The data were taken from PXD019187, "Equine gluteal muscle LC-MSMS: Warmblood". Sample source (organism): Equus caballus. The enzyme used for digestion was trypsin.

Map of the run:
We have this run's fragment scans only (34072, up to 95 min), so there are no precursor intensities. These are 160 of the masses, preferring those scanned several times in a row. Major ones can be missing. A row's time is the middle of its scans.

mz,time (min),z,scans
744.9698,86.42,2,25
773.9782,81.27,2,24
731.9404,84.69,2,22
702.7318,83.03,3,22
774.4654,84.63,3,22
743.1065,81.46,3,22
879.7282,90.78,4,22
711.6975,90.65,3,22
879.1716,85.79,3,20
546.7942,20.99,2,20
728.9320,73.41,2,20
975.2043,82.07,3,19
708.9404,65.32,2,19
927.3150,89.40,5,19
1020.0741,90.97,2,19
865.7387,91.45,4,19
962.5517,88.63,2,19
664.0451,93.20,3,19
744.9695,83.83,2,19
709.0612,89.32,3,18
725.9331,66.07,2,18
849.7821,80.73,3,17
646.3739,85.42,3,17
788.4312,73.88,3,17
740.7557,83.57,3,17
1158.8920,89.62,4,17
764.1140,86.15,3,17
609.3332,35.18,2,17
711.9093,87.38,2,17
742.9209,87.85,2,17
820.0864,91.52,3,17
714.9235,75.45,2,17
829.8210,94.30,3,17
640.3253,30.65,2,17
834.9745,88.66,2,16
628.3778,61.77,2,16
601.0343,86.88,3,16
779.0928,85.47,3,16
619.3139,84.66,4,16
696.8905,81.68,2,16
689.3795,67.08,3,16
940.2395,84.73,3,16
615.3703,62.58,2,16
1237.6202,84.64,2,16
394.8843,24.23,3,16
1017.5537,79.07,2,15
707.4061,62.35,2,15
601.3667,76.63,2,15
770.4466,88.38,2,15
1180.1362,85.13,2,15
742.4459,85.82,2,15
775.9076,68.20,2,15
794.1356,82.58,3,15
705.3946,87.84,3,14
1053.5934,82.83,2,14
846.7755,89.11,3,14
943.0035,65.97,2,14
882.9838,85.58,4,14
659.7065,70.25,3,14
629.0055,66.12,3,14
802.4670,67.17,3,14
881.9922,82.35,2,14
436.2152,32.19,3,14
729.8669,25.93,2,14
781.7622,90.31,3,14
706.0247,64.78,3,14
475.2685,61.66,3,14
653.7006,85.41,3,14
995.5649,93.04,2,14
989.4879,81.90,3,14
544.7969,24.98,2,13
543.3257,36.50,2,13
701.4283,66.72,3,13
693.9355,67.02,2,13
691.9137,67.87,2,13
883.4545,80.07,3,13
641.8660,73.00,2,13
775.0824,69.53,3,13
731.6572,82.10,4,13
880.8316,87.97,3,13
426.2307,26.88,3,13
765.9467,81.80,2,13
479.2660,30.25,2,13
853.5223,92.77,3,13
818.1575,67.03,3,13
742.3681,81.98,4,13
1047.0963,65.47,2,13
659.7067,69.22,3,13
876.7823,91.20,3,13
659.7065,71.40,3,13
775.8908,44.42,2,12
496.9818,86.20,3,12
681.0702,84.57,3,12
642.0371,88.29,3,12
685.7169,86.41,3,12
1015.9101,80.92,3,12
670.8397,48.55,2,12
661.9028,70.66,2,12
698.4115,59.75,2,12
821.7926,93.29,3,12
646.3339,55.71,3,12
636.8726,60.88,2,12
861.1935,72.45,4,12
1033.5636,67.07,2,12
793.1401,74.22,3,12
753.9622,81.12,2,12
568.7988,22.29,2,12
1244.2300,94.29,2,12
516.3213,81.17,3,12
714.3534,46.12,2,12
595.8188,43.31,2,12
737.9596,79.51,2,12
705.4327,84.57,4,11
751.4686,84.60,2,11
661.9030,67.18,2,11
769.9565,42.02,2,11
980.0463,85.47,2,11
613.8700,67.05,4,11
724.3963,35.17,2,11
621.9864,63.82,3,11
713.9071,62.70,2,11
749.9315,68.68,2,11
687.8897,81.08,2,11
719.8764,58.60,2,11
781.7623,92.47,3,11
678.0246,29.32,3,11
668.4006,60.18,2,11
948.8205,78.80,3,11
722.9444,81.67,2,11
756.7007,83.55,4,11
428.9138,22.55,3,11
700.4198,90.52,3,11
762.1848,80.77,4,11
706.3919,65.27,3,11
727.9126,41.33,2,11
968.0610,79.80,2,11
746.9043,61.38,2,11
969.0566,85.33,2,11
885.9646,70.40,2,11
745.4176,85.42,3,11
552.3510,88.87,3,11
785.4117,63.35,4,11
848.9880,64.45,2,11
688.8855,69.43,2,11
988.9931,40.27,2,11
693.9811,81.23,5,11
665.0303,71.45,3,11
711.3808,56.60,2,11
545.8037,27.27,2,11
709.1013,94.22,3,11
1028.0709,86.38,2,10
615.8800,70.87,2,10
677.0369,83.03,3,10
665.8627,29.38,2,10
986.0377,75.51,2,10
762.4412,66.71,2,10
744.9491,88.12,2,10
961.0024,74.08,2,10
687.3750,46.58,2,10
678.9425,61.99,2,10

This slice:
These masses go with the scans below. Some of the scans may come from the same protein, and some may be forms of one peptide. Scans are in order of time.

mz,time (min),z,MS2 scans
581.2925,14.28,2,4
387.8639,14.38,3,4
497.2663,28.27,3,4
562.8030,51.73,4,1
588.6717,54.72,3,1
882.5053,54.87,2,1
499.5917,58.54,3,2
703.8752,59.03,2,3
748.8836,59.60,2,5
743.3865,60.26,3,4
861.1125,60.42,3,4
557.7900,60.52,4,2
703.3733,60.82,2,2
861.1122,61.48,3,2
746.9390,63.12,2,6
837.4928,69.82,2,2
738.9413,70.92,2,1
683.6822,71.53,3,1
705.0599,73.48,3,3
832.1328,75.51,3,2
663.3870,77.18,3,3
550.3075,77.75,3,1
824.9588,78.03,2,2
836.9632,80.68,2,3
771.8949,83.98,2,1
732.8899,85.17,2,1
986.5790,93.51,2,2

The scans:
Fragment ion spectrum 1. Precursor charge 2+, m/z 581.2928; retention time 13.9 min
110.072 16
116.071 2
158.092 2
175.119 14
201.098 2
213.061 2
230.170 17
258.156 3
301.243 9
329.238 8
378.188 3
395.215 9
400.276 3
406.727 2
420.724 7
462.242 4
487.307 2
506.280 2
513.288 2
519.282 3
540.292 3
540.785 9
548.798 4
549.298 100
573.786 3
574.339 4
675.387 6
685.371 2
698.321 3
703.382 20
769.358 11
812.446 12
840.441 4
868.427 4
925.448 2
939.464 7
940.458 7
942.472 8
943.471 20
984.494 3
Proposed peptide: (tmt)-VASSEHM(ox)R, high, 99%
From: Myomesin 2 (MYOM2, F7AS17)
Peak annotations: [(175.119, "y1"), (329.238, "b1"), (400.276, "b2"), (487.307, "b3"), (574.339, "b4"), (703.382, "b5"), (840.441, "b6"), (420.724, "b6++"), (158.092, "y1-NH3"), (258.156, "y2-CH4SO"), (395.215, "y3-CH4SO"), (698.321, "y6-CH4SO"), (769.358, "y7-CH4SO"), (685.371, "b5-H2O"), (301.243, "a1"), (675.387, "a5"), (812.446, "a6"), (549.298, "p-CH4SO++"), (110.072, "imm(H)"), (230.170, "cleaved tag")]

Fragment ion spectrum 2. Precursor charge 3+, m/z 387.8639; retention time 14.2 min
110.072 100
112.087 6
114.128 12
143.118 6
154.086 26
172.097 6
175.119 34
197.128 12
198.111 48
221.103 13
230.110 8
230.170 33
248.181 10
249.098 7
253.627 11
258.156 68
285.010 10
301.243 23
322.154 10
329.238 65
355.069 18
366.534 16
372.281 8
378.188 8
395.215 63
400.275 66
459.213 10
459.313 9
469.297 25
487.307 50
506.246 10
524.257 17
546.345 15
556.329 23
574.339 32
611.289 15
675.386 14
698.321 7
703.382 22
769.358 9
The same neutral mass as scan 1, at another charge and at about the same time. Shared peaks include that scan's b1, b2, b3, b4, b5 and y1.
Proposed peptide: (tmt)-VASSEHM(ox)R, high, 99%
From: Myomesin 2 (MYOM2, F7AS17)
Peak annotations: [(175.119, "y1"), (322.154, "y2"), (459.213, "y3"), (230.110, "y3++"), (329.238, "b1"), (400.275, "b2"), (487.307, "b3"), (574.339, "b4"), (703.382, "b5"), (258.156, "y2-CH4SO"), (395.215, "y3-CH4SO"), (198.111, "y3-CH4SO++"), (524.257, "y4-CH4SO"), (611.289, "y5-CH4SO"), (698.321, "y6-CH4SO"), (769.358, "y7-CH4SO"), (469.297, "b3-H2O"), (556.329, "b4-H2O"), (301.243, "a1"), (372.281, "a2"), (459.313, "a3"), (546.345, "a4"), (675.386, "a5"), (366.534, "p-CH4SO+++"), (110.072, "imm(H)"), (112.087, "imm(R-NH3)"), (230.170, "cleaved tag")]

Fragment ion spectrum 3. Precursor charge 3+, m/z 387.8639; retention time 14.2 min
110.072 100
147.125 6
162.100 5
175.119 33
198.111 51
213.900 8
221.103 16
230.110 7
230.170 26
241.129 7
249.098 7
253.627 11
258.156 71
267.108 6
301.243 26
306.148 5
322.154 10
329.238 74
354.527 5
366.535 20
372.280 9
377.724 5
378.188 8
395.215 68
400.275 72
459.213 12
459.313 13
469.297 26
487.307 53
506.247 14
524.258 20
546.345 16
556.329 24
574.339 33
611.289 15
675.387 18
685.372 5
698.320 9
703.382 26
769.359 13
Same precursor as scan 2 and at about the same time. Recurring here: that scan's b2, b3, b4, b5, y1, y2, y3 and y3++.
Proposed peptide: (tmt)-VASSEHM(ox)R, high, 99%
From: Myomesin 2 (MYOM2, F7AS17)
Peak annotations: [(175.119, "y1"), (322.154, "y2"), (459.213, "y3"), (230.110, "y3++"), (329.238, "b1"), (400.275, "b2"), (487.307, "b3"), (574.339, "b4"), (703.382, "b5"), (258.156, "y2-CH4SO"), (395.215, "y3-CH4SO"), (198.111, "y3-CH4SO++"), (524.258, "y4-CH4SO"), (611.289, "y5-CH4SO"), (698.320, "y6-CH4SO"), (769.359, "y7-CH4SO"), (469.297, "b3-H2O"), (556.329, "b4-H2O"), (685.372, "b5-H2O"), (301.243, "a1"), (372.280, "a2"), (459.313, "a3"), (546.345, "a4"), (675.387, "a5"), (366.535, "p-CH4SO+++"), (249.098, "int(EH-H2O)"), (267.108, "int(EH)"), (110.072, "imm(H)"), (230.170, "cleaved tag")]

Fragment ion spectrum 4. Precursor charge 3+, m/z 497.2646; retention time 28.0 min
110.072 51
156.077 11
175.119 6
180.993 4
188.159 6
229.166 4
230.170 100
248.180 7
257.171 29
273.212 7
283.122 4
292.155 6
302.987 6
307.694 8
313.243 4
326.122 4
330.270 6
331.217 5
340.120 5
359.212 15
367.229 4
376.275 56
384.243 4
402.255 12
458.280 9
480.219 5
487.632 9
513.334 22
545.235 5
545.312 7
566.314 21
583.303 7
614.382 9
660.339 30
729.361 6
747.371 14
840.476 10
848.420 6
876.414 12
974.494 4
Proposed peptide: (tmt)-EVSDSETHK(tmt), high, 99%
From: Myomesin 2 (MYOM2, F7AS17)
Peak annotations: [(376.275, "y1"), (513.334, "y2"), (257.171, "y2++"), (614.382, "y3"), (307.694, "y3++"), (359.212, "b1"), (458.280, "b2"), (545.312, "b3"), (660.339, "b4"), (747.371, "b5"), (876.414, "b6"), (729.361, "b5-H2O"), (331.217, "a1"), (848.420, "a6"), (110.072, "imm(H)"), (230.170, "cleaved tag")]

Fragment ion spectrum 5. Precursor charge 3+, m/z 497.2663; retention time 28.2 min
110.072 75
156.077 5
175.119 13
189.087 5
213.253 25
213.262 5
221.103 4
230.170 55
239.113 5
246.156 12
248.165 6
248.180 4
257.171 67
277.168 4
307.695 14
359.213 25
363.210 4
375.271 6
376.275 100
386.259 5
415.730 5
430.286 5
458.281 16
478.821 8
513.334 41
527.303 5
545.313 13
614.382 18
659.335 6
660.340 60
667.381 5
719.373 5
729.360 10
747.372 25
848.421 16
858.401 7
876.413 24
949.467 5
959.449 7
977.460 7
The same precursor as scan 4 and at about the same time. Recurring here: that scan's b4, b5, b6, y1, y2, y2++, y3 and y3++.
Proposed peptide: (tmt)-EVSDSETHK(tmt), high, 99%
From: Myomesin 2 (MYOM2, F7AS17)
Peak annotations: [(376.275, "y1"), (513.334, "y2"), (257.171, "y2++"), (614.382, "y3"), (307.695, "y3++"), (415.730, "y5++"), (359.213, "b1"), (458.281, "b2"), (545.313, "b3"), (660.340, "b4"), (747.372, "b5"), (876.413, "b6"), (977.460, "b7"), (363.210, "y4-H2O++"), (527.303, "b3-H2O"), (729.360, "b5-H2O"), (858.401, "b6-H2O"), (959.449, "b7-H2O"), (430.286, "a2"), (719.373, "a5"), (848.421, "a6"), (949.467, "a7"), (221.103, "int(TH-H2O)"), (239.113, "int(TH)"), (110.072, "imm(H)"), (230.170, "cleaved tag")]

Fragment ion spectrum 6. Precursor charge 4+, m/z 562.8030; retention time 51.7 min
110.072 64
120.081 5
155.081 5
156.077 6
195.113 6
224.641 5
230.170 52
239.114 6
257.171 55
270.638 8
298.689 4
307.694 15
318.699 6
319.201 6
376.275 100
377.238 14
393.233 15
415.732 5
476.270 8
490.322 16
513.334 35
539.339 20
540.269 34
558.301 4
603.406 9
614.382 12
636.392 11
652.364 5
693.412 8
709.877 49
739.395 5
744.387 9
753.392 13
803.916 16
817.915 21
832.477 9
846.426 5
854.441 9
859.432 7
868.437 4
Relative to scan 5, this peptide measures about 758.41 Da heavier. The peaks in common include that scan's y1, y2, y2++, y3, y3++ and y5++.
Proposed peptide: (tmt)-FIINDREVSDSETHK(tmt), high, 99%
From: Myomesin 2 (MYOM2, F7AS17)
Peak annotations: [(376.275, "y1"), (513.334, "y2"), (257.171, "y2++"), (614.382, "y3"), (307.694, "y3++"), (415.732, "y5++"), (377.238, "b1"), (490.322, "b2"), (603.406, "b3"), (832.477, "b5"), (652.364, "b9++"), (709.877, "b10++"), (753.392, "b11++"), (817.915, "b12++"), (868.437, "b13++"), (298.689, "y3-H2O++"), (744.387, "b11-H2O++"), (859.432, "b13-H2O++"), (558.301, "p-H2O++++"), (239.114, "int(TH)"), (110.072, "imm(H)"), (120.081, "imm(F)"), (230.170, "cleaved tag")]

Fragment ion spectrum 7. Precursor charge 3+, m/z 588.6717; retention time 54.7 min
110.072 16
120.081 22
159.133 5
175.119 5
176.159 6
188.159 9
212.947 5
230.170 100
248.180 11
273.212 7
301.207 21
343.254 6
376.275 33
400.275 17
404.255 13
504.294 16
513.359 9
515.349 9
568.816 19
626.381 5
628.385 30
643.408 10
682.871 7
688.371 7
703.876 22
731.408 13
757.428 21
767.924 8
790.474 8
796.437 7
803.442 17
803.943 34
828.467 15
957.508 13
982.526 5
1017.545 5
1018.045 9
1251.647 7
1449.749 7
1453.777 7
Proposed peptide: (tmt)-AVLDEAEFQRK(tmt), high, 99%
From: Myomesin 2 (MYOM2, F7AS17)
Peak annotations: [(376.275, "y1"), (404.255, "y4++"), (504.294, "y6++"), (568.816, "y7++"), (1251.647, "y8"), (682.871, "y9++"), (301.207, "b1"), (400.275, "b2"), (513.359, "b3"), (628.385, "b4"), (757.428, "b5"), (828.467, "b6"), (957.508, "b7"), (515.349, "y2-NH3"), (643.408, "y3-NH3"), (790.474, "y4-NH3"), (273.212, "a1"), (120.081, "imm(F)"), (230.170, "cleaved tag")]

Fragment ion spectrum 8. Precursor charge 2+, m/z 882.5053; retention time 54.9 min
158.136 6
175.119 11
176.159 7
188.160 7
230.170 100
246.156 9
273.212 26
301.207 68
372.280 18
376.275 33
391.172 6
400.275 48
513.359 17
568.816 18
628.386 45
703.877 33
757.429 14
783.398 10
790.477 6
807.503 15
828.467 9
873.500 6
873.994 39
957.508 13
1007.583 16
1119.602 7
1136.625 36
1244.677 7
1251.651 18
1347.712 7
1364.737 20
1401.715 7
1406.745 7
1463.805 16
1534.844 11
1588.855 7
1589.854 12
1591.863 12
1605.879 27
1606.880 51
Same neutral mass as scan 7, at another charge and at about the same time. Recurring here: scan 7's b3, b4, b5, b6, b7, y1, y7++ and y8.
Proposed peptide: (tmt)-AVLDEAEFQRK(tmt), high, 99%
From: Myomesin 2 (MYOM2, F7AS17)
Peak annotations: [(376.275, "y1"), (807.503, "y4"), (1007.583, "y6"), (1136.625, "y7"), (568.816, "y7++"), (1251.651, "y8"), (1364.737, "y9"), (1463.805, "y10"), (301.207, "b1"), (400.275, "b2"), (513.359, "b3"), (628.386, "b4"), (757.429, "b5"), (828.467, "b6"), (957.508, "b7"), (790.477, "y4-NH3"), (1119.602, "y7-NH3"), (1347.712, "y9-NH3"), (273.212, "a1"), (372.280, "a2"), (873.500, "p-H2O++"), (873.994, "p-NH3++"), (230.170, "cleaved tag")]

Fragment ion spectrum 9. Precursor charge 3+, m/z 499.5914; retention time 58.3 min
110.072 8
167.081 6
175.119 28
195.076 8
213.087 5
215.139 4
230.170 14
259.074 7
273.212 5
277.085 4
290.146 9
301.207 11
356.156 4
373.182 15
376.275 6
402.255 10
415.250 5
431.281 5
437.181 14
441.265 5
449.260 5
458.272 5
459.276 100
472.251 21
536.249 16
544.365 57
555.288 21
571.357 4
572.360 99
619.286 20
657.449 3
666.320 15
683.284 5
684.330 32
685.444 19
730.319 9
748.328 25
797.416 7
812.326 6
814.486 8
Proposed peptide: (tmt)-ATGIIEM(ox)VM(ox)DR, high, 99%
From: Myomesin 2 (MYOM2, F7AS17)
Peak annotations: [(175.119, "y1"), (290.146, "y2"), (437.181, "y3"), (536.249, "y4"), (683.284, "y5"), (812.326, "y6"), (301.207, "b1"), (402.255, "b2"), (459.276, "b3"), (572.360, "b4"), (685.444, "b5"), (814.486, "b6"), (373.182, "y3-CH4SO"), (472.251, "y4-CH4SO"), (619.286, "y5-CH4SO"), (748.328, "y6-CH4SO"), (441.265, "b3-H2O"), (273.212, "a1"), (431.281, "a3"), (544.365, "a4"), (657.449, "a5"), (259.074, "int(EM(ox)-H2O)"), (277.085, "int(EM(ox))"), (230.170, "cleaved tag")]

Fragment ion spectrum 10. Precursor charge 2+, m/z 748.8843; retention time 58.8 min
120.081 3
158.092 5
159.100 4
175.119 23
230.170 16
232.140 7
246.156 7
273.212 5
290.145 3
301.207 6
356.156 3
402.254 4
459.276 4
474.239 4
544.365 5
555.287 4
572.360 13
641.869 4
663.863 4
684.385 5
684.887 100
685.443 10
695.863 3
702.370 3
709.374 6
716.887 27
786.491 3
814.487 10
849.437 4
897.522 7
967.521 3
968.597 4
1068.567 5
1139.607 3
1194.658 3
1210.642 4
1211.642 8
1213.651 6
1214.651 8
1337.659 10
Same neutral mass as scan 9, at another charge and at about the same time. Shared peaks include scan 9's b1, b2, b3, b4, b5, b6, y1 and y2.
Proposed peptide: (tmt)-ATGIIEM(ox)VM(ox)DR, high, 99%
From: Myomesin 2 (MYOM2, F7AS17)
Peak annotations: [(175.119, "y1"), (290.145, "y2"), (301.207, "b1"), (402.254, "b2"), (459.276, "b3"), (572.360, "b4"), (685.443, "b5"), (814.487, "b6"), (158.092, "y1-NH3"), (897.522, "b7-CH4SO"), (273.212, "a1"), (544.365, "a4"), (786.491, "a6"), (716.887, "p-CH4SO++"), (230.170, "cleaved tag")]

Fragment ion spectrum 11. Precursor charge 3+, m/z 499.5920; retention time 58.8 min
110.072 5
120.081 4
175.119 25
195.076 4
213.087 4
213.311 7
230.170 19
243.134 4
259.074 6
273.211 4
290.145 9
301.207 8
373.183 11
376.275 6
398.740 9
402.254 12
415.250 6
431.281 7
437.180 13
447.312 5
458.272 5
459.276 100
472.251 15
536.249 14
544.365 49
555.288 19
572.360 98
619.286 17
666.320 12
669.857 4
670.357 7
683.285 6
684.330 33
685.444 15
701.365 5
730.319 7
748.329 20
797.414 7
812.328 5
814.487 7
Same neutral mass as scan 10, at another charge and at about the same time. The peaks in common include scan 10's b1, b2, b3, b4, b5, b6, y1 and y2.
Proposed peptide: (tmt)-ATGIIEM(ox)VM(ox)DR, high, 99%
From: Myomesin 2 (MYOM2, F7AS17)
Peak annotations: [(175.119, "y1"), (290.145, "y2"), (437.180, "y3"), (536.249, "y4"), (683.285, "y5"), (812.328, "y6"), (301.207, "b1"), (402.254, "b2"), (459.276, "b3"), (572.360, "b4"), (685.444, "b5"), (814.487, "b6"), (373.183, "y3-CH4SO"), (472.251, "y4-CH4SO"), (619.286, "y5-CH4SO"), (748.329, "y6-CH4SO"), (273.211, "a1"), (431.281, "a3"), (544.365, "a4"), (243.134, "int(IE)"), (230.170, "cleaved tag")]

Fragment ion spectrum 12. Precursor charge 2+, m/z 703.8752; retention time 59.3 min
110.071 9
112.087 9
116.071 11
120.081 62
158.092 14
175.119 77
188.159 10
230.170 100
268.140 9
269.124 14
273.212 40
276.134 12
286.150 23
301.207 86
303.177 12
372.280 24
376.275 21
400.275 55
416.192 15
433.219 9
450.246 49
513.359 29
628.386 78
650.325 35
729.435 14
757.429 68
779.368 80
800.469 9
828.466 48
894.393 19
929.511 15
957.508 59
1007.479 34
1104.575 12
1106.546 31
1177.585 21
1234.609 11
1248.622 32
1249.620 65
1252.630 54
Relative to scan 7, this peptide measures about 357.26 Da lighter. Recurring here: that scan's b1, b2, b3, b4, b5, b6 and b7. Shifted by that mass: scan 7's y8 to 894.393 (y7 here).
Proposed peptide: (tmt)-AVLDEAEFQR, high, 99%
From: Myomesin 2 (MYOM2, F7AS17)
Peak annotations: [(175.119, "y1"), (303.177, "y2"), (450.246, "y3"), (650.325, "y5"), (779.368, "y6"), (894.393, "y7"), (1007.479, "y8"), (1106.546, "y9"), (301.207, "b1"), (400.275, "b2"), (513.359, "b3"), (628.386, "b4"), (757.429, "b5"), (828.466, "b6"), (957.508, "b7"), (1104.575, "b8"), (158.092, "y1-NH3"), (286.150, "y2-NH3"), (433.219, "y3-NH3"), (273.212, "a1"), (372.280, "a2"), (729.435, "a5"), (800.469, "a6"), (929.511, "a7"), (276.134, "int(FQ)"), (112.087, "imm(R-NH3)"), (120.081, "imm(F)"), (230.170, "cleaved tag")]

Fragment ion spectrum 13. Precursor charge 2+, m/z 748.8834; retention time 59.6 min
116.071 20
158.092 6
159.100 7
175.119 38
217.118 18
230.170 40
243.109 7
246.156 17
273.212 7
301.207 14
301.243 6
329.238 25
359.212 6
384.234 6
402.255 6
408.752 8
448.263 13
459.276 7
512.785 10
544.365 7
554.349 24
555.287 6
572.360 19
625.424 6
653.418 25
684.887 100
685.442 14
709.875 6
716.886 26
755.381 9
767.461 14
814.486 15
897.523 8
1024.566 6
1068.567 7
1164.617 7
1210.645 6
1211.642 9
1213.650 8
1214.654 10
Same neutral mass as scan 9, at another charge. Recurring here: scan 9's b1, b2, b3, b4, b5, b6 and y1.
Proposed peptide: (tmt)-ATGIIEM(ox)VM(ox)DR, high, 99%
From: Myomesin 2 (MYOM2, F7AS17)
Peak annotations: [(175.119, "y1"), (301.207, "b1"), (402.255, "b2"), (459.276, "b3"), (572.360, "b4"), (685.442, "b5"), (814.486, "b6"), (158.092, "y1-NH3"), (554.349, "b4-H2O"), (897.523, "b7-CH4SO"), (273.212, "a1"), (544.365, "a4"), (716.886, "p-CH4SO++"), (230.170, "cleaved tag")]

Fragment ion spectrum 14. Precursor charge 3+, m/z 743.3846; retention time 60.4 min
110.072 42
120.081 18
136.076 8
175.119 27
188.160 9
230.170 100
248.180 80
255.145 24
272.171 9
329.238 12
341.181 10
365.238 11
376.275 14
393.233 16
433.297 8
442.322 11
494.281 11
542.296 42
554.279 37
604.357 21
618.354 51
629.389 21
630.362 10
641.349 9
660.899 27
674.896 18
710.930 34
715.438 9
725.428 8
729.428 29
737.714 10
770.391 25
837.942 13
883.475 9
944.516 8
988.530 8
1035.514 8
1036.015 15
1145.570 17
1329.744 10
Proposed peptide: (tmt)-YTFEIFDGK(tmt)DNHQR, high, 99%
From: Myomesin 2 (MYOM2, F7AS17)
Peak annotations: [(175.119, "y1"), (554.279, "y4"), (542.296, "y7++"), (393.233, "b1"), (494.281, "b2"), (641.349, "b3"), (770.391, "b4"), (883.475, "b5"), (1145.570, "b7"), (837.942, "b10++"), (365.238, "a1"), (737.714, "p-NH3+++"), (110.072, "imm(H)"), (120.081, "imm(F)"), (136.076, "imm(Y)"), (230.170, "cleaved tag")]

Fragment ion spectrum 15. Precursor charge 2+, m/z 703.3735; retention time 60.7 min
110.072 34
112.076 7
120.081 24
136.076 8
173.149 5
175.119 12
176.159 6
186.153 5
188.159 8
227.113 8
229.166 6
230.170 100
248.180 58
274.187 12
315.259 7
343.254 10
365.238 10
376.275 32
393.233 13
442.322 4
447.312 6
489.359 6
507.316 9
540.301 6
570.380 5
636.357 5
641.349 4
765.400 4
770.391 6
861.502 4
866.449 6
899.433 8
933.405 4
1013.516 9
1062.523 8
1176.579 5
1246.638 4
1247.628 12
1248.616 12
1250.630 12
Proposed peptide: (tmt)-YFTEEMK(tmt), high, 99%
From: Myomesin 2 (MYOM2, F7AS17)
Peak annotations: [(376.275, "y1"), (507.316, "y2"), (636.357, "y3"), (765.400, "y4"), (866.449, "y5"), (1013.516, "y6"), (393.233, "b1"), (540.301, "b2"), (641.349, "b3"), (770.391, "b4"), (899.433, "b5"), (365.238, "a1"), (120.081, "imm(F)"), (136.076, "imm(Y)"), (230.170, "cleaved tag")]

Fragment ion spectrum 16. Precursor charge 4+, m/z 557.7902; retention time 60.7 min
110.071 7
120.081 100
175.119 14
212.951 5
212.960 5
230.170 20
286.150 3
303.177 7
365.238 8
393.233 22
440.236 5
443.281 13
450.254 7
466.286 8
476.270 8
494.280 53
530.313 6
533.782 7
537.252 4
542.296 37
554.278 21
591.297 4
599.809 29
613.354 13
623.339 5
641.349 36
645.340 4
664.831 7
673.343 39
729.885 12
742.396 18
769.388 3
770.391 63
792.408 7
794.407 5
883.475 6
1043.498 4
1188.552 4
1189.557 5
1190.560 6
Same neutral mass as scan 14, in a different charge state and at about the same time. The peaks in common include that scan's b1, b2, b3, b4, b5, y1, y4 and y7++.
Proposed peptide: (tmt)-YTFEIFDGK(tmt)DNHQR, high, 99%
From: Myomesin 2 (MYOM2, F7AS17)
Peak annotations: [(175.119, "y1"), (303.177, "y2"), (440.236, "y3"), (554.278, "y4"), (542.296, "y7++"), (599.809, "y8++"), (673.343, "y9++"), (729.885, "y10++"), (794.407, "y11++"), (393.233, "b1"), (494.280, "b2"), (641.349, "b3"), (770.391, "b4"), (883.475, "b5"), (286.150, "y2-NH3"), (537.252, "y4-NH3"), (533.782, "y7-NH3++"), (591.297, "y8-NH3++"), (664.831, "y9-NH3++"), (476.270, "b2-H2O"), (623.339, "b3-H2O"), (365.238, "a1"), (466.286, "a2"), (613.354, "a3"), (742.396, "a4"), (530.313, "int(DGK(tmt))"), (645.340, "int(DGK(tmt)D)"), (110.071, "imm(H)"), (120.081, "imm(F)"), (230.170, "cleaved tag")]

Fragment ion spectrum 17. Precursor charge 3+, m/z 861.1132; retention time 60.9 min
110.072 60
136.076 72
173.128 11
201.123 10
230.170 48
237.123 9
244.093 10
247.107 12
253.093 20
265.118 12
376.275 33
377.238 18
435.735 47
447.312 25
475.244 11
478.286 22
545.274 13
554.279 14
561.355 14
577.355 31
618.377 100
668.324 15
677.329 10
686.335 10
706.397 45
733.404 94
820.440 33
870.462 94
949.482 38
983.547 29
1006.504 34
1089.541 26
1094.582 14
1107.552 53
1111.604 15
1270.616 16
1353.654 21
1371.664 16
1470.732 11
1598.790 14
Proposed peptide: (tmt)-FTVENEGTYTVQIHDGNAK(tmt), high, 99%
From: Myomesin 2 (MYOM2, F7AS17)
Peak annotations: [(376.275, "y1"), (447.312, "y2"), (561.355, "y3"), (618.377, "y4"), (733.404, "y5"), (870.462, "y6"), (435.735, "y6++"), (983.547, "y7"), (1111.604, "y8"), (377.238, "b1"), (478.286, "b2"), (577.355, "b3"), (706.397, "b4"), (820.440, "b5"), (949.482, "b6"), (1006.504, "b7"), (1107.552, "b8"), (1270.616, "b9"), (1371.664, "b10"), (1470.732, "b11"), (1598.790, "b12"), (1094.582, "y8-NH3"), (1089.541, "b8-H2O"), (1353.654, "b10-H2O"), (173.128, "int(TV-CO)"), (201.123, "int(TV)"), (237.123, "int(TY-CO)"), (244.093, "int(EN)"), (247.107, "int(TY-H2O)"), (253.093, "int(HD)"), (265.118, "int(TY)"), (110.072, "imm(H)"), (136.076, "imm(Y)"), (230.170, "cleaved tag")]

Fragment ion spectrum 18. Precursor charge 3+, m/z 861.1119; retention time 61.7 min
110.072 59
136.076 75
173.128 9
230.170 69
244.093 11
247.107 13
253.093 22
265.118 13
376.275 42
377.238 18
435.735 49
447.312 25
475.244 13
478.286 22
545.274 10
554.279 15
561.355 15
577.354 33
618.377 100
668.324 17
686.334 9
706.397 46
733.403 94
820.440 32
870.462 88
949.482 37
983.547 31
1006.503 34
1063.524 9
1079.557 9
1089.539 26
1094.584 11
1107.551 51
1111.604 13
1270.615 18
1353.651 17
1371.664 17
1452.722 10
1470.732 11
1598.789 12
Same precursor as scan 17. Recurring here: scan 17's y2, y3, y4, y5, y6, y6++, y7 and y8.
Proposed peptide: (tmt)-FTVENEGTYTVQIHDGNAK(tmt), high, 99%
From: Myomesin 2 (MYOM2, F7AS17)
Peak annotations: [(376.275, "y1"), (447.312, "y2"), (561.355, "y3"), (618.377, "y4"), (733.403, "y5"), (870.462, "y6"), (435.735, "y6++"), (983.547, "y7"), (1111.604, "y8"), (377.238, "b1"), (478.286, "b2"), (577.354, "b3"), (706.397, "b4"), (820.440, "b5"), (949.482, "b6"), (1006.503, "b7"), (1107.551, "b8"), (1270.615, "b9"), (1371.664, "b10"), (1470.732, "b11"), (1598.789, "b12"), (1094.584, "y8-NH3"), (1089.539, "b8-H2O"), (1353.651, "b10-H2O"), (1452.722, "b11-H2O"), (1079.557, "a8"), (244.093, "int(EN)"), (247.107, "int(TY-H2O)"), (253.093, "int(HD)"), (265.118, "int(TY)"), (110.072, "imm(H)"), (136.076, "imm(Y)"), (230.170, "cleaved tag")]

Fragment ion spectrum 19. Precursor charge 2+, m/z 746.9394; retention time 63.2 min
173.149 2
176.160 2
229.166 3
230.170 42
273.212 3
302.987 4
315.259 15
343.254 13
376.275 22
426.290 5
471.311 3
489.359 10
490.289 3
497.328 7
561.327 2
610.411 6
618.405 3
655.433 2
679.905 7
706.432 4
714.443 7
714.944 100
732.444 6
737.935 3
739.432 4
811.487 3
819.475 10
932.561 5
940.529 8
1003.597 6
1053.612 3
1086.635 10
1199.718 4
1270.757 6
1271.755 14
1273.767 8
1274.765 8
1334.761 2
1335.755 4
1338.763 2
Proposed peptide: (tmt)-LM(ox)ALSNEIK(tmt), high, 99%
From: Myomesin 2 (MYOM2, F7AS17)
Peak annotations: [(376.275, "y1"), (489.359, "y2"), (618.405, "y3"), (732.444, "y4"), (819.475, "y5"), (932.561, "y6"), (1003.597, "y7"), (343.254, "b1"), (490.289, "b2"), (561.327, "b3"), (1086.635, "y8-CH4SO"), (426.290, "b2-CH4SO"), (497.328, "b3-CH4SO"), (610.411, "b4-CH4SO"), (811.487, "b6-CH4SO"), (940.529, "b7-CH4SO"), (1053.612, "b8-CH4SO"), (315.259, "a1"), (714.944, "p-CH4SO++"), (737.935, "p-H2O++"), (230.170, "cleaved tag")]

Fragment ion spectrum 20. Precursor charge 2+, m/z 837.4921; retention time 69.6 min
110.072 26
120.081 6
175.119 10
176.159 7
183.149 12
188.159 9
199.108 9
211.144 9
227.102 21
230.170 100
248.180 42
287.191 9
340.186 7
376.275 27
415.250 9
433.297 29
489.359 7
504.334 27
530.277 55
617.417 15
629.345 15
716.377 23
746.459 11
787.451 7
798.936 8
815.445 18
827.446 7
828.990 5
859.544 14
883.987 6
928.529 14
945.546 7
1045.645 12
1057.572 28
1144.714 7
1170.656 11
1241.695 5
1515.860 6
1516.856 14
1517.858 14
Proposed peptide: (tmt)-GQDVSVLEIAGK(tmt), high, 99%
From: Myomesin 2 (MYOM2, F7AS17)
Peak annotations: [(376.275, "y1"), (433.297, "y2"), (504.334, "y3"), (617.417, "y4"), (746.459, "y5"), (859.544, "y6"), (1045.645, "y8"), (1144.714, "y9"), (287.191, "b1"), (415.250, "b2"), (530.277, "b3"), (629.345, "b4"), (716.377, "b5"), (815.445, "b6"), (928.529, "b7"), (1057.572, "b8"), (1170.656, "b9"), (1241.695, "b10"), (787.451, "a6"), (230.170, "cleaved tag")]

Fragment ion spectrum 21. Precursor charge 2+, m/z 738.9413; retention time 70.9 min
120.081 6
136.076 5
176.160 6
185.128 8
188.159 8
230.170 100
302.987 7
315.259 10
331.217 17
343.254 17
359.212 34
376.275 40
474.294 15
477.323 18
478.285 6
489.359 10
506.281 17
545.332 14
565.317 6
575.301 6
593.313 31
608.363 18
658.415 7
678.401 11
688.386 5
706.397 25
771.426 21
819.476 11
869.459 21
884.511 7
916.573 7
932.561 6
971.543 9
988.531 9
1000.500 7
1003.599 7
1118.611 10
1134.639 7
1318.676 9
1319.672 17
Against scan 19, this peptide measures about 16.00 Da lighter. Shared peaks include scan 19's b1, y1, y2, y5, y6 and y7. Moved by the same mass: scan 19's b2 to 474.294, b3 to 545.332.
Proposed peptide: (tmt)-LMALSNEIK(tmt), high, 99%
From: Myomesin 2 (MYOM2, F7AS17)
Peak annotations: [(376.275, "y1"), (489.359, "y2"), (819.476, "y5"), (932.561, "y6"), (1003.599, "y7"), (1134.639, "y8"), (343.254, "b1"), (474.294, "b2"), (545.332, "b3"), (658.415, "b4"), (988.531, "b7"), (315.259, "a1"), (230.170, "cleaved tag")]
Looks chimeric with: (tmt)-EFSIYMTK(tmt), 2+, precursor 738.91. Ions: y2 477.323, b2 506.281, b3 593.313, y3 608.363, b4 706.397, y4 771.426, b5 869.459, y5 884.511, y6 971.543, b6 1000.500, y7 1118.611

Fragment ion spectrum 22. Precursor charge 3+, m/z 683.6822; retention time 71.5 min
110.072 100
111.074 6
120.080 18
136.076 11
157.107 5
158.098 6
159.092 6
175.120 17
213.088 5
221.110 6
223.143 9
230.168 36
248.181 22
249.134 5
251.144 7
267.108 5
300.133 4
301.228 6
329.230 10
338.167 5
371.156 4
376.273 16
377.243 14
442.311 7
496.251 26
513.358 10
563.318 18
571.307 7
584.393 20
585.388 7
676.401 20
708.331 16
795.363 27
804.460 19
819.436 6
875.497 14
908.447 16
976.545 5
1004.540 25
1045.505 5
Proposed peptide: (tmt)-FWLQAEHLSPDASYR, high, 99%
From: Myomesin 2 (MYOM2, F7AS17)
Peak annotations: [(175.120, "y1"), (496.251, "y4"), (708.331, "y6"), (795.363, "y7"), (908.447, "y8"), (1045.505, "y9"), (563.318, "b2"), (676.401, "b3"), (804.460, "b4"), (875.497, "b5"), (1004.540, "b6"), (571.307, "b7++"), (157.107, "y1-H2O"), (976.545, "a6"), (213.088, "int(PD)"), (267.108, "int(EH)"), (371.156, "int(SPDA)"), (110.072, "imm(H)"), (120.080, "imm(F)"), (136.076, "imm(Y)"), (159.092, "imm(W)"), (230.168, "cleaved tag"), (111.074, "imm(H) iso1")]

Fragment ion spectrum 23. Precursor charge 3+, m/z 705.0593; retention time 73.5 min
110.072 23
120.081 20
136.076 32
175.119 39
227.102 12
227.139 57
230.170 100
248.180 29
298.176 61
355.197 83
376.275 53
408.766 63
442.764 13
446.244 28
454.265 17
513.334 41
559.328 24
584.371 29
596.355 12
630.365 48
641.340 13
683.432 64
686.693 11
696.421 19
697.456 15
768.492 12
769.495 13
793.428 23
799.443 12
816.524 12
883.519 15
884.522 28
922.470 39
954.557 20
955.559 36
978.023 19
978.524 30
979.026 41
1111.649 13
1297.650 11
Proposed peptide: (tmt)-SELAYEIFDK(tmt)GQVR, high, 99%
From: Myomesin 2 (MYOM2, F7AS17)
Peak annotations: [(175.119, "y1"), (816.524, "y5"), (408.766, "y5++"), (596.355, "y8++"), (446.244, "b2"), (559.328, "b3"), (630.365, "b4"), (793.428, "b5"), (922.470, "b6"), (1297.650, "b9"), (120.081, "imm(F)"), (136.076, "imm(Y)"), (230.170, "cleaved tag")]

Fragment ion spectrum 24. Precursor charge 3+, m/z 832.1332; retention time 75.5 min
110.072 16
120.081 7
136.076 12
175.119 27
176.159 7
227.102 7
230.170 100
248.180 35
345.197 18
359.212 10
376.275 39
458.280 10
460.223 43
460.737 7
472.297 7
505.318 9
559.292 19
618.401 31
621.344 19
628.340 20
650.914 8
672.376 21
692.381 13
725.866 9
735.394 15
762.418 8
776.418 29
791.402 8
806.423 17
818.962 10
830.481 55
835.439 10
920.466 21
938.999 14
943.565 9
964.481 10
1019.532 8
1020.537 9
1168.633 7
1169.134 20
Proposed peptide: (tmt)-DDVLYETEK(tmt)LPDLEK(tmt), high, 99%
From: Myomesin 2 (MYOM2, F7AS17)
Peak annotations: [(376.275, "y1"), (505.318, "y2"), (618.401, "y3"), (830.481, "y5"), (943.565, "y6"), (650.914, "y7++"), (345.197, "b1"), (460.223, "b2"), (559.292, "b3"), (672.376, "b4"), (835.439, "b5"), (964.481, "b6"), (776.418, "b9++"), (938.999, "b12++"), (136.076, "imm(Y)"), (230.170, "cleaved tag")]

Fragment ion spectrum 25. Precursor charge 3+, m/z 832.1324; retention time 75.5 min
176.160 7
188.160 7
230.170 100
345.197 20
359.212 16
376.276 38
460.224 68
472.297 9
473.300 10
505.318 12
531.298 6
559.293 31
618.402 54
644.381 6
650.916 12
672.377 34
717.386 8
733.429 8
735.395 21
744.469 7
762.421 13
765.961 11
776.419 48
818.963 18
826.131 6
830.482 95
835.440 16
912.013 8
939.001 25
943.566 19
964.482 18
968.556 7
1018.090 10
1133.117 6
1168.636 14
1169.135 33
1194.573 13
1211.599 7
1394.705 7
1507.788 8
The same precursor as scan 24 and at about the same time. Recurring here: that scan's b9++, b12++, y1, y2, y3, y5, y6 and y7++.
Proposed peptide: (tmt)-DDVLYETEK(tmt)LPDLEK(tmt), high, 99%
From: Myomesin 2 (MYOM2, F7AS17)
Peak annotations: [(376.276, "y1"), (505.318, "y2"), (618.402, "y3"), (733.429, "y4"), (830.482, "y5"), (943.566, "y6"), (650.916, "y7++"), (765.961, "y9++"), (912.013, "y11++"), (968.556, "y12++"), (1018.090, "y13++"), (345.197, "b1"), (460.224, "b2"), (559.293, "b3"), (672.377, "b4"), (835.440, "b5"), (964.482, "b6"), (1194.573, "b8"), (776.419, "b9++"), (939.001, "b12++"), (531.298, "a3"), (644.381, "a4"), (826.131, "p-H2O+++"), (230.170, "cleaved tag")]

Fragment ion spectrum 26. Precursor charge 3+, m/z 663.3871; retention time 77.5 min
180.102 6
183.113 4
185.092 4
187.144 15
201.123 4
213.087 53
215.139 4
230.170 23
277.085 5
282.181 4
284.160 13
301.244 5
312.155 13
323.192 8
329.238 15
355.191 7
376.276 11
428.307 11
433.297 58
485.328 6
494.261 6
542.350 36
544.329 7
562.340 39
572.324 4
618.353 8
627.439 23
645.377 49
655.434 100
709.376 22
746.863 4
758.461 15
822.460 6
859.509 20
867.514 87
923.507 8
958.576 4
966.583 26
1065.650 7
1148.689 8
Proposed peptide: (tmt)-VVGGLPDVVTIM(ox)EGK(tmt), high, 99%
From: Myomesin 2 (MYOM2, F7AS17)
Peak annotations: [(376.276, "y1"), (433.297, "y2"), (562.340, "y3"), (709.376, "y4"), (355.191, "y4++"), (822.460, "y5"), (923.507, "y6"), (329.238, "b1"), (428.307, "b2"), (485.328, "b3"), (542.350, "b4"), (655.434, "b5"), (867.514, "b7"), (966.583, "b8"), (1065.650, "b9"), (544.329, "y3-H2O"), (645.377, "y4-CH4SO"), (323.192, "y4-CH4SO++"), (758.461, "y5-CH4SO"), (859.509, "y6-CH4SO"), (958.576, "y7-CH4SO"), (1148.689, "b10-H2O"), (301.244, "a1"), (627.439, "a5"), (183.113, "int(VT-H2O)"), (185.092, "int(PD-CO)"), (187.144, "int(TI-CO)"), (201.123, "int(VT)"), (213.087, "int(PD)"), (215.139, "int(TI)"), (277.085, "int(M(ox)E)"), (312.155, "int(PDV)"), (230.170, "cleaved tag")]

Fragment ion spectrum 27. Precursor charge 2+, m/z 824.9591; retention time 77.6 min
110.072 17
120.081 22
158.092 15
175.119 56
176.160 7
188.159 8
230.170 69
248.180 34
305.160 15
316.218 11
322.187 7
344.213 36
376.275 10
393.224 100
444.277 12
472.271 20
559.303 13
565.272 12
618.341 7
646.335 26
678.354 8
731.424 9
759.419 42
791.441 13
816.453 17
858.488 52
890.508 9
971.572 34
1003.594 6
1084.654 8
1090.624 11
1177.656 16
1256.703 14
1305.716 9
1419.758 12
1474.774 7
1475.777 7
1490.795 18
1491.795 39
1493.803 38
Proposed peptide: (tmt)-NQSSLVLIGDAFR, high, 99%
From: Myomesin 2 (MYOM2, F7AS17)
Peak annotations: [(175.119, "y1"), (322.187, "y2"), (393.224, "y3"), (565.272, "y5"), (678.354, "y6"), (791.441, "y7"), (890.508, "y8"), (1003.594, "y9"), (1090.624, "y10"), (1177.656, "y11"), (1305.716, "y12"), (344.213, "b1"), (472.271, "b2"), (559.303, "b3"), (646.335, "b4"), (759.419, "b5"), (858.488, "b6"), (971.572, "b7"), (1084.654, "b8"), (1256.703, "b10"), (158.092, "y1-NH3"), (305.160, "y2-NH3"), (316.218, "a1"), (444.277, "a2"), (618.341, "a4"), (731.424, "a5"), (816.453, "p-NH3++"), (120.081, "imm(F)"), (230.170, "cleaved tag")]

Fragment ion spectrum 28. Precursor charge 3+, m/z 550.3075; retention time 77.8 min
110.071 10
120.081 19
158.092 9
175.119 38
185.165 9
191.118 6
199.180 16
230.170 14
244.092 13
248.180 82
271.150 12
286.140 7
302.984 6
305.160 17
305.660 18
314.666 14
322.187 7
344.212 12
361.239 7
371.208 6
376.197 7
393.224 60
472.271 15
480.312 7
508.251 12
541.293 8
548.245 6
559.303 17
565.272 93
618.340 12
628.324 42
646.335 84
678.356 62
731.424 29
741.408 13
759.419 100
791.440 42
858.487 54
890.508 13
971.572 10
The same neutral mass as scan 27, at another charge and at about the same time. The peaks in common include that scan's b7, y1, y2, y3, y5, y6, y7 and y8.
Proposed peptide: (tmt)-NQSSLVLIGDAFR, high, 99%
From: Myomesin 2 (MYOM2, F7AS17)
Peak annotations: [(175.119, "y1"), (322.187, "y2"), (393.224, "y3"), (508.251, "y4"), (565.272, "y5"), (678.356, "y6"), (791.440, "y7"), (890.508, "y8"), (344.212, "b1"), (472.271, "b2"), (559.303, "b3"), (646.335, "b4"), (759.419, "b5"), (858.487, "b6"), (971.572, "b7"), (158.092, "y1-NH3"), (305.160, "y2-NH3"), (376.197, "y3-NH3"), (548.245, "y5-NH3"), (541.293, "b3-H2O"), (628.324, "b4-H2O"), (741.408, "b5-H2O"), (618.340, "a4"), (731.424, "a5"), (244.092, "int(GDA)"), (286.140, "int(IGD)"), (120.081, "imm(F)"), (230.170, "cleaved tag")]

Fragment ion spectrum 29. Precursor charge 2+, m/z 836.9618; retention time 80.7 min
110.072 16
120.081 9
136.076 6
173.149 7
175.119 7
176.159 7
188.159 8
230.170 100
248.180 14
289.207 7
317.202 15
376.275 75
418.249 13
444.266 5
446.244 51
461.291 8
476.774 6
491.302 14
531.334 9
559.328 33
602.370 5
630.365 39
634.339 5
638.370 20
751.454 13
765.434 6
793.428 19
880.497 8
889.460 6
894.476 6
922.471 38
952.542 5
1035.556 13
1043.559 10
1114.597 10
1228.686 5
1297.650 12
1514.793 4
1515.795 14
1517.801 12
Relative to scan 23, the neutral mass is about 440.25 Da lighter. The peaks in common include that scan's b2, b3, b4, b5, b6 and b9. Moved by the same mass: scan 23's y5 to 376.275 (y1 here).
Proposed peptide: (tmt)-SELAYEIFDK(tmt), high, 99%
From: Myomesin 2 (MYOM2, F7AS17)
Peak annotations: [(376.275, "y1"), (491.302, "y2"), (638.370, "y3"), (751.454, "y4"), (880.497, "y5"), (1043.559, "y6"), (1114.597, "y7"), (317.202, "b1"), (446.244, "b2"), (559.328, "b3"), (630.365, "b4"), (793.428, "b5"), (922.471, "b6"), (1035.556, "b7"), (1297.650, "b9"), (289.207, "a1"), (418.249, "a2"), (531.334, "a3"), (602.370, "a4"), (765.434, "a5"), (894.476, "a6"), (120.081, "imm(F)"), (136.076, "imm(Y)"), (230.170, "cleaved tag")]

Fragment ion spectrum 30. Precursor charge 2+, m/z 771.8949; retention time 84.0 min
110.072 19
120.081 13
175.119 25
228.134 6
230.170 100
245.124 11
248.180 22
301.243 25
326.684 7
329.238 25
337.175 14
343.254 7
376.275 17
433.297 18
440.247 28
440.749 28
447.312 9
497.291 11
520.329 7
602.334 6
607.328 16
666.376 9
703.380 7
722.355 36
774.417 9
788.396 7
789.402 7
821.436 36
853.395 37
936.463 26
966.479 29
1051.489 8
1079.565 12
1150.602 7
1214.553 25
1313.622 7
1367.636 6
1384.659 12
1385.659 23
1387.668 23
Proposed peptide: (tmt)-VYDDMILAMSR, high, 99%
From: Myomesin 2 (MYOM2, F7AS17)
Peak annotations: [(175.119, "y1"), (821.436, "y7"), (936.463, "y8"), (1051.489, "y9"), (1214.553, "y10"), (329.238, "b1"), (607.328, "b3"), (722.355, "b4"), (853.395, "b5"), (966.479, "b6"), (1079.565, "b7"), (1150.602, "b8"), (245.124, "y2-NH3"), (301.243, "a1"), (230.170, "cleaved tag")]

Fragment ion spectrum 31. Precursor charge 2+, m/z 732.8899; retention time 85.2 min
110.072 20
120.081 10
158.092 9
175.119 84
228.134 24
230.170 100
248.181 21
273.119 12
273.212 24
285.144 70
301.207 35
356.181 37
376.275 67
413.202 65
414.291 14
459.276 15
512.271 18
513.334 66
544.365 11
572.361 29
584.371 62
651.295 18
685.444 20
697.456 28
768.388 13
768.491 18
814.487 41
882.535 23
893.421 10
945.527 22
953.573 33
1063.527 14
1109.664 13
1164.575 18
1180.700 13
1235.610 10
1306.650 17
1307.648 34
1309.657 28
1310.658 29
Against scan 13, this peptide measures about 31.99 Da lighter. The peaks in common include that scan's b1, b3, b4, b5, b6 and y1.
Proposed peptide: (tmt)-ATGIIEMVMDR, high, 99%
From: Myomesin 2 (MYOM2, F7AS17)
Peak annotations: [(175.119, "y1"), (651.295, "y5"), (893.421, "y7"), (1063.527, "y9"), (1164.575, "y10"), (301.207, "b1"), (459.276, "b3"), (572.361, "b4"), (685.444, "b5"), (814.487, "b6"), (945.527, "b7"), (158.092, "y1-NH3"), (273.119, "y2-NH3"), (273.212, "a1"), (544.365, "a4"), (230.170, "cleaved tag")]

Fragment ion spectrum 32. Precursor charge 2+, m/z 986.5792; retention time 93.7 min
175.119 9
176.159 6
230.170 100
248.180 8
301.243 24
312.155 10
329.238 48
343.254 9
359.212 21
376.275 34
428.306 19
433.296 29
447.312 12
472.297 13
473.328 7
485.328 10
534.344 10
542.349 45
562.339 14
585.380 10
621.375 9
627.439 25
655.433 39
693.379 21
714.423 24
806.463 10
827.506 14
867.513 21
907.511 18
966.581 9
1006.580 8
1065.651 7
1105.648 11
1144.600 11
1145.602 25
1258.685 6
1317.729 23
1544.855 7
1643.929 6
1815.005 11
Against scan 26, this peptide measures about 16.00 Da lighter. The peaks in common include that scan's b4, b5, b7, b8, b9, y1, y2 and y3. Moved by the same mass: scan 26's y4 to 693.379, y5 to 806.463, y6 to 907.511.
Proposed peptide: (tmt)-VVGGLPDVVTIMEGK(tmt), high, 99%
From: Myomesin 2 (MYOM2, F7AS17)
Peak annotations: [(376.275, "y1"), (433.296, "y2"), (562.339, "y3"), (693.379, "y4"), (806.463, "y5"), (907.511, "y6"), (1006.580, "y7"), (1105.648, "y8"), (1317.729, "y10"), (1544.855, "y13"), (1643.929, "y14"), (329.238, "b1"), (428.306, "b2"), (485.328, "b3"), (542.349, "b4"), (655.433, "b5"), (867.513, "b7"), (966.581, "b8"), (1065.651, "b9"), (301.243, "a1"), (627.439, "a5"), (312.155, "int(PDV)"), (230.170, "cleaved tag")]

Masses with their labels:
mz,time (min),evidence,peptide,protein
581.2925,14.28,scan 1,(tmt)-VASSEHM(ox)R,MYOM2
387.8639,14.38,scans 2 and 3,(tmt)-VASSEHM(ox)R,MYOM2
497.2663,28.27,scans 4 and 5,(tmt)-EVSDSETHK(tmt),MYOM2
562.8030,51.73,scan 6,(tmt)-FIINDREVSDSETHK(tmt),MYOM2
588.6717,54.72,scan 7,(tmt)-AVLDEAEFQRK(tmt),MYOM2
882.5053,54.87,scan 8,(tmt)-AVLDEAEFQRK(tmt),MYOM2
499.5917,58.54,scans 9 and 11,(tmt)-ATGIIEM(ox)VM(ox)DR,MYOM2
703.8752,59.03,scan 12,(tmt)-AVLDEAEFQR,MYOM2
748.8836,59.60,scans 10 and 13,(tmt)-ATGIIEM(ox)VM(ox)DR,MYOM2
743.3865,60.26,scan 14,(tmt)-YTFEIFDGK(tmt)DNHQR,MYOM2
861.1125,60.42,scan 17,(tmt)-FTVENEGTYTVQIHDGNAK(tmt),MYOM2
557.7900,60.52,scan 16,(tmt)-YTFEIFDGK(tmt)DNHQR,MYOM2
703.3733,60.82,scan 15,(tmt)-YFTEEMK(tmt),MYOM2
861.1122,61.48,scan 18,(tmt)-FTVENEGTYTVQIHDGNAK(tmt),MYOM2
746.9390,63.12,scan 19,(tmt)-LM(ox)ALSNEIK(tmt),MYOM2
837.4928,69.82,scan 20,(tmt)-GQDVSVLEIAGK(tmt),MYOM2
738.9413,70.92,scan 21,(tmt)-LMALSNEIK(tmt),MYOM2
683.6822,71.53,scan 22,(tmt)-FWLQAEHLSPDASYR,MYOM2
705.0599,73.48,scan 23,(tmt)-SELAYEIFDK(tmt)GQVR,MYOM2
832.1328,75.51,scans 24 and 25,(tmt)-DDVLYETEK(tmt)LPDLEK(tmt),MYOM2
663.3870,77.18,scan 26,(tmt)-VVGGLPDVVTIM(ox)EGK(tmt),MYOM2
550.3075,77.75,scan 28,(tmt)-NQSSLVLIGDAFR,MYOM2
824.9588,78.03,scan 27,(tmt)-NQSSLVLIGDAFR,MYOM2
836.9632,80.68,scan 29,(tmt)-SELAYEIFDK(tmt),MYOM2
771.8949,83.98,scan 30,(tmt)-VYDDMILAMSR,MYOM2
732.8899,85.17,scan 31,(tmt)-ATGIIEMVMDR,MYOM2
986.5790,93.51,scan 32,(tmt)-VVGGLPDVVTIMEGK(tmt),MYOM2

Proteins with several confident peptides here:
- Scans 1, 2, 3, 4, 5, 6, 7, 8, 9, 10, 11, 12, 13, 14, 15, 16, 17, 18, 19, 20, 21, 22, 23, 24, 25, 26, 27, 28, 29, 30, 31 and 32: 18 peptides of Myomesin 2 (MYOM2, F7AS17). These scans cover residues 1004-1012, 1020-1063, 1069-1122, 1166-1180, 1207-1218, 1245-1255, 1281-1287, 1297-1304, 1327-1340 and 1372-1386 of its 1488 residues.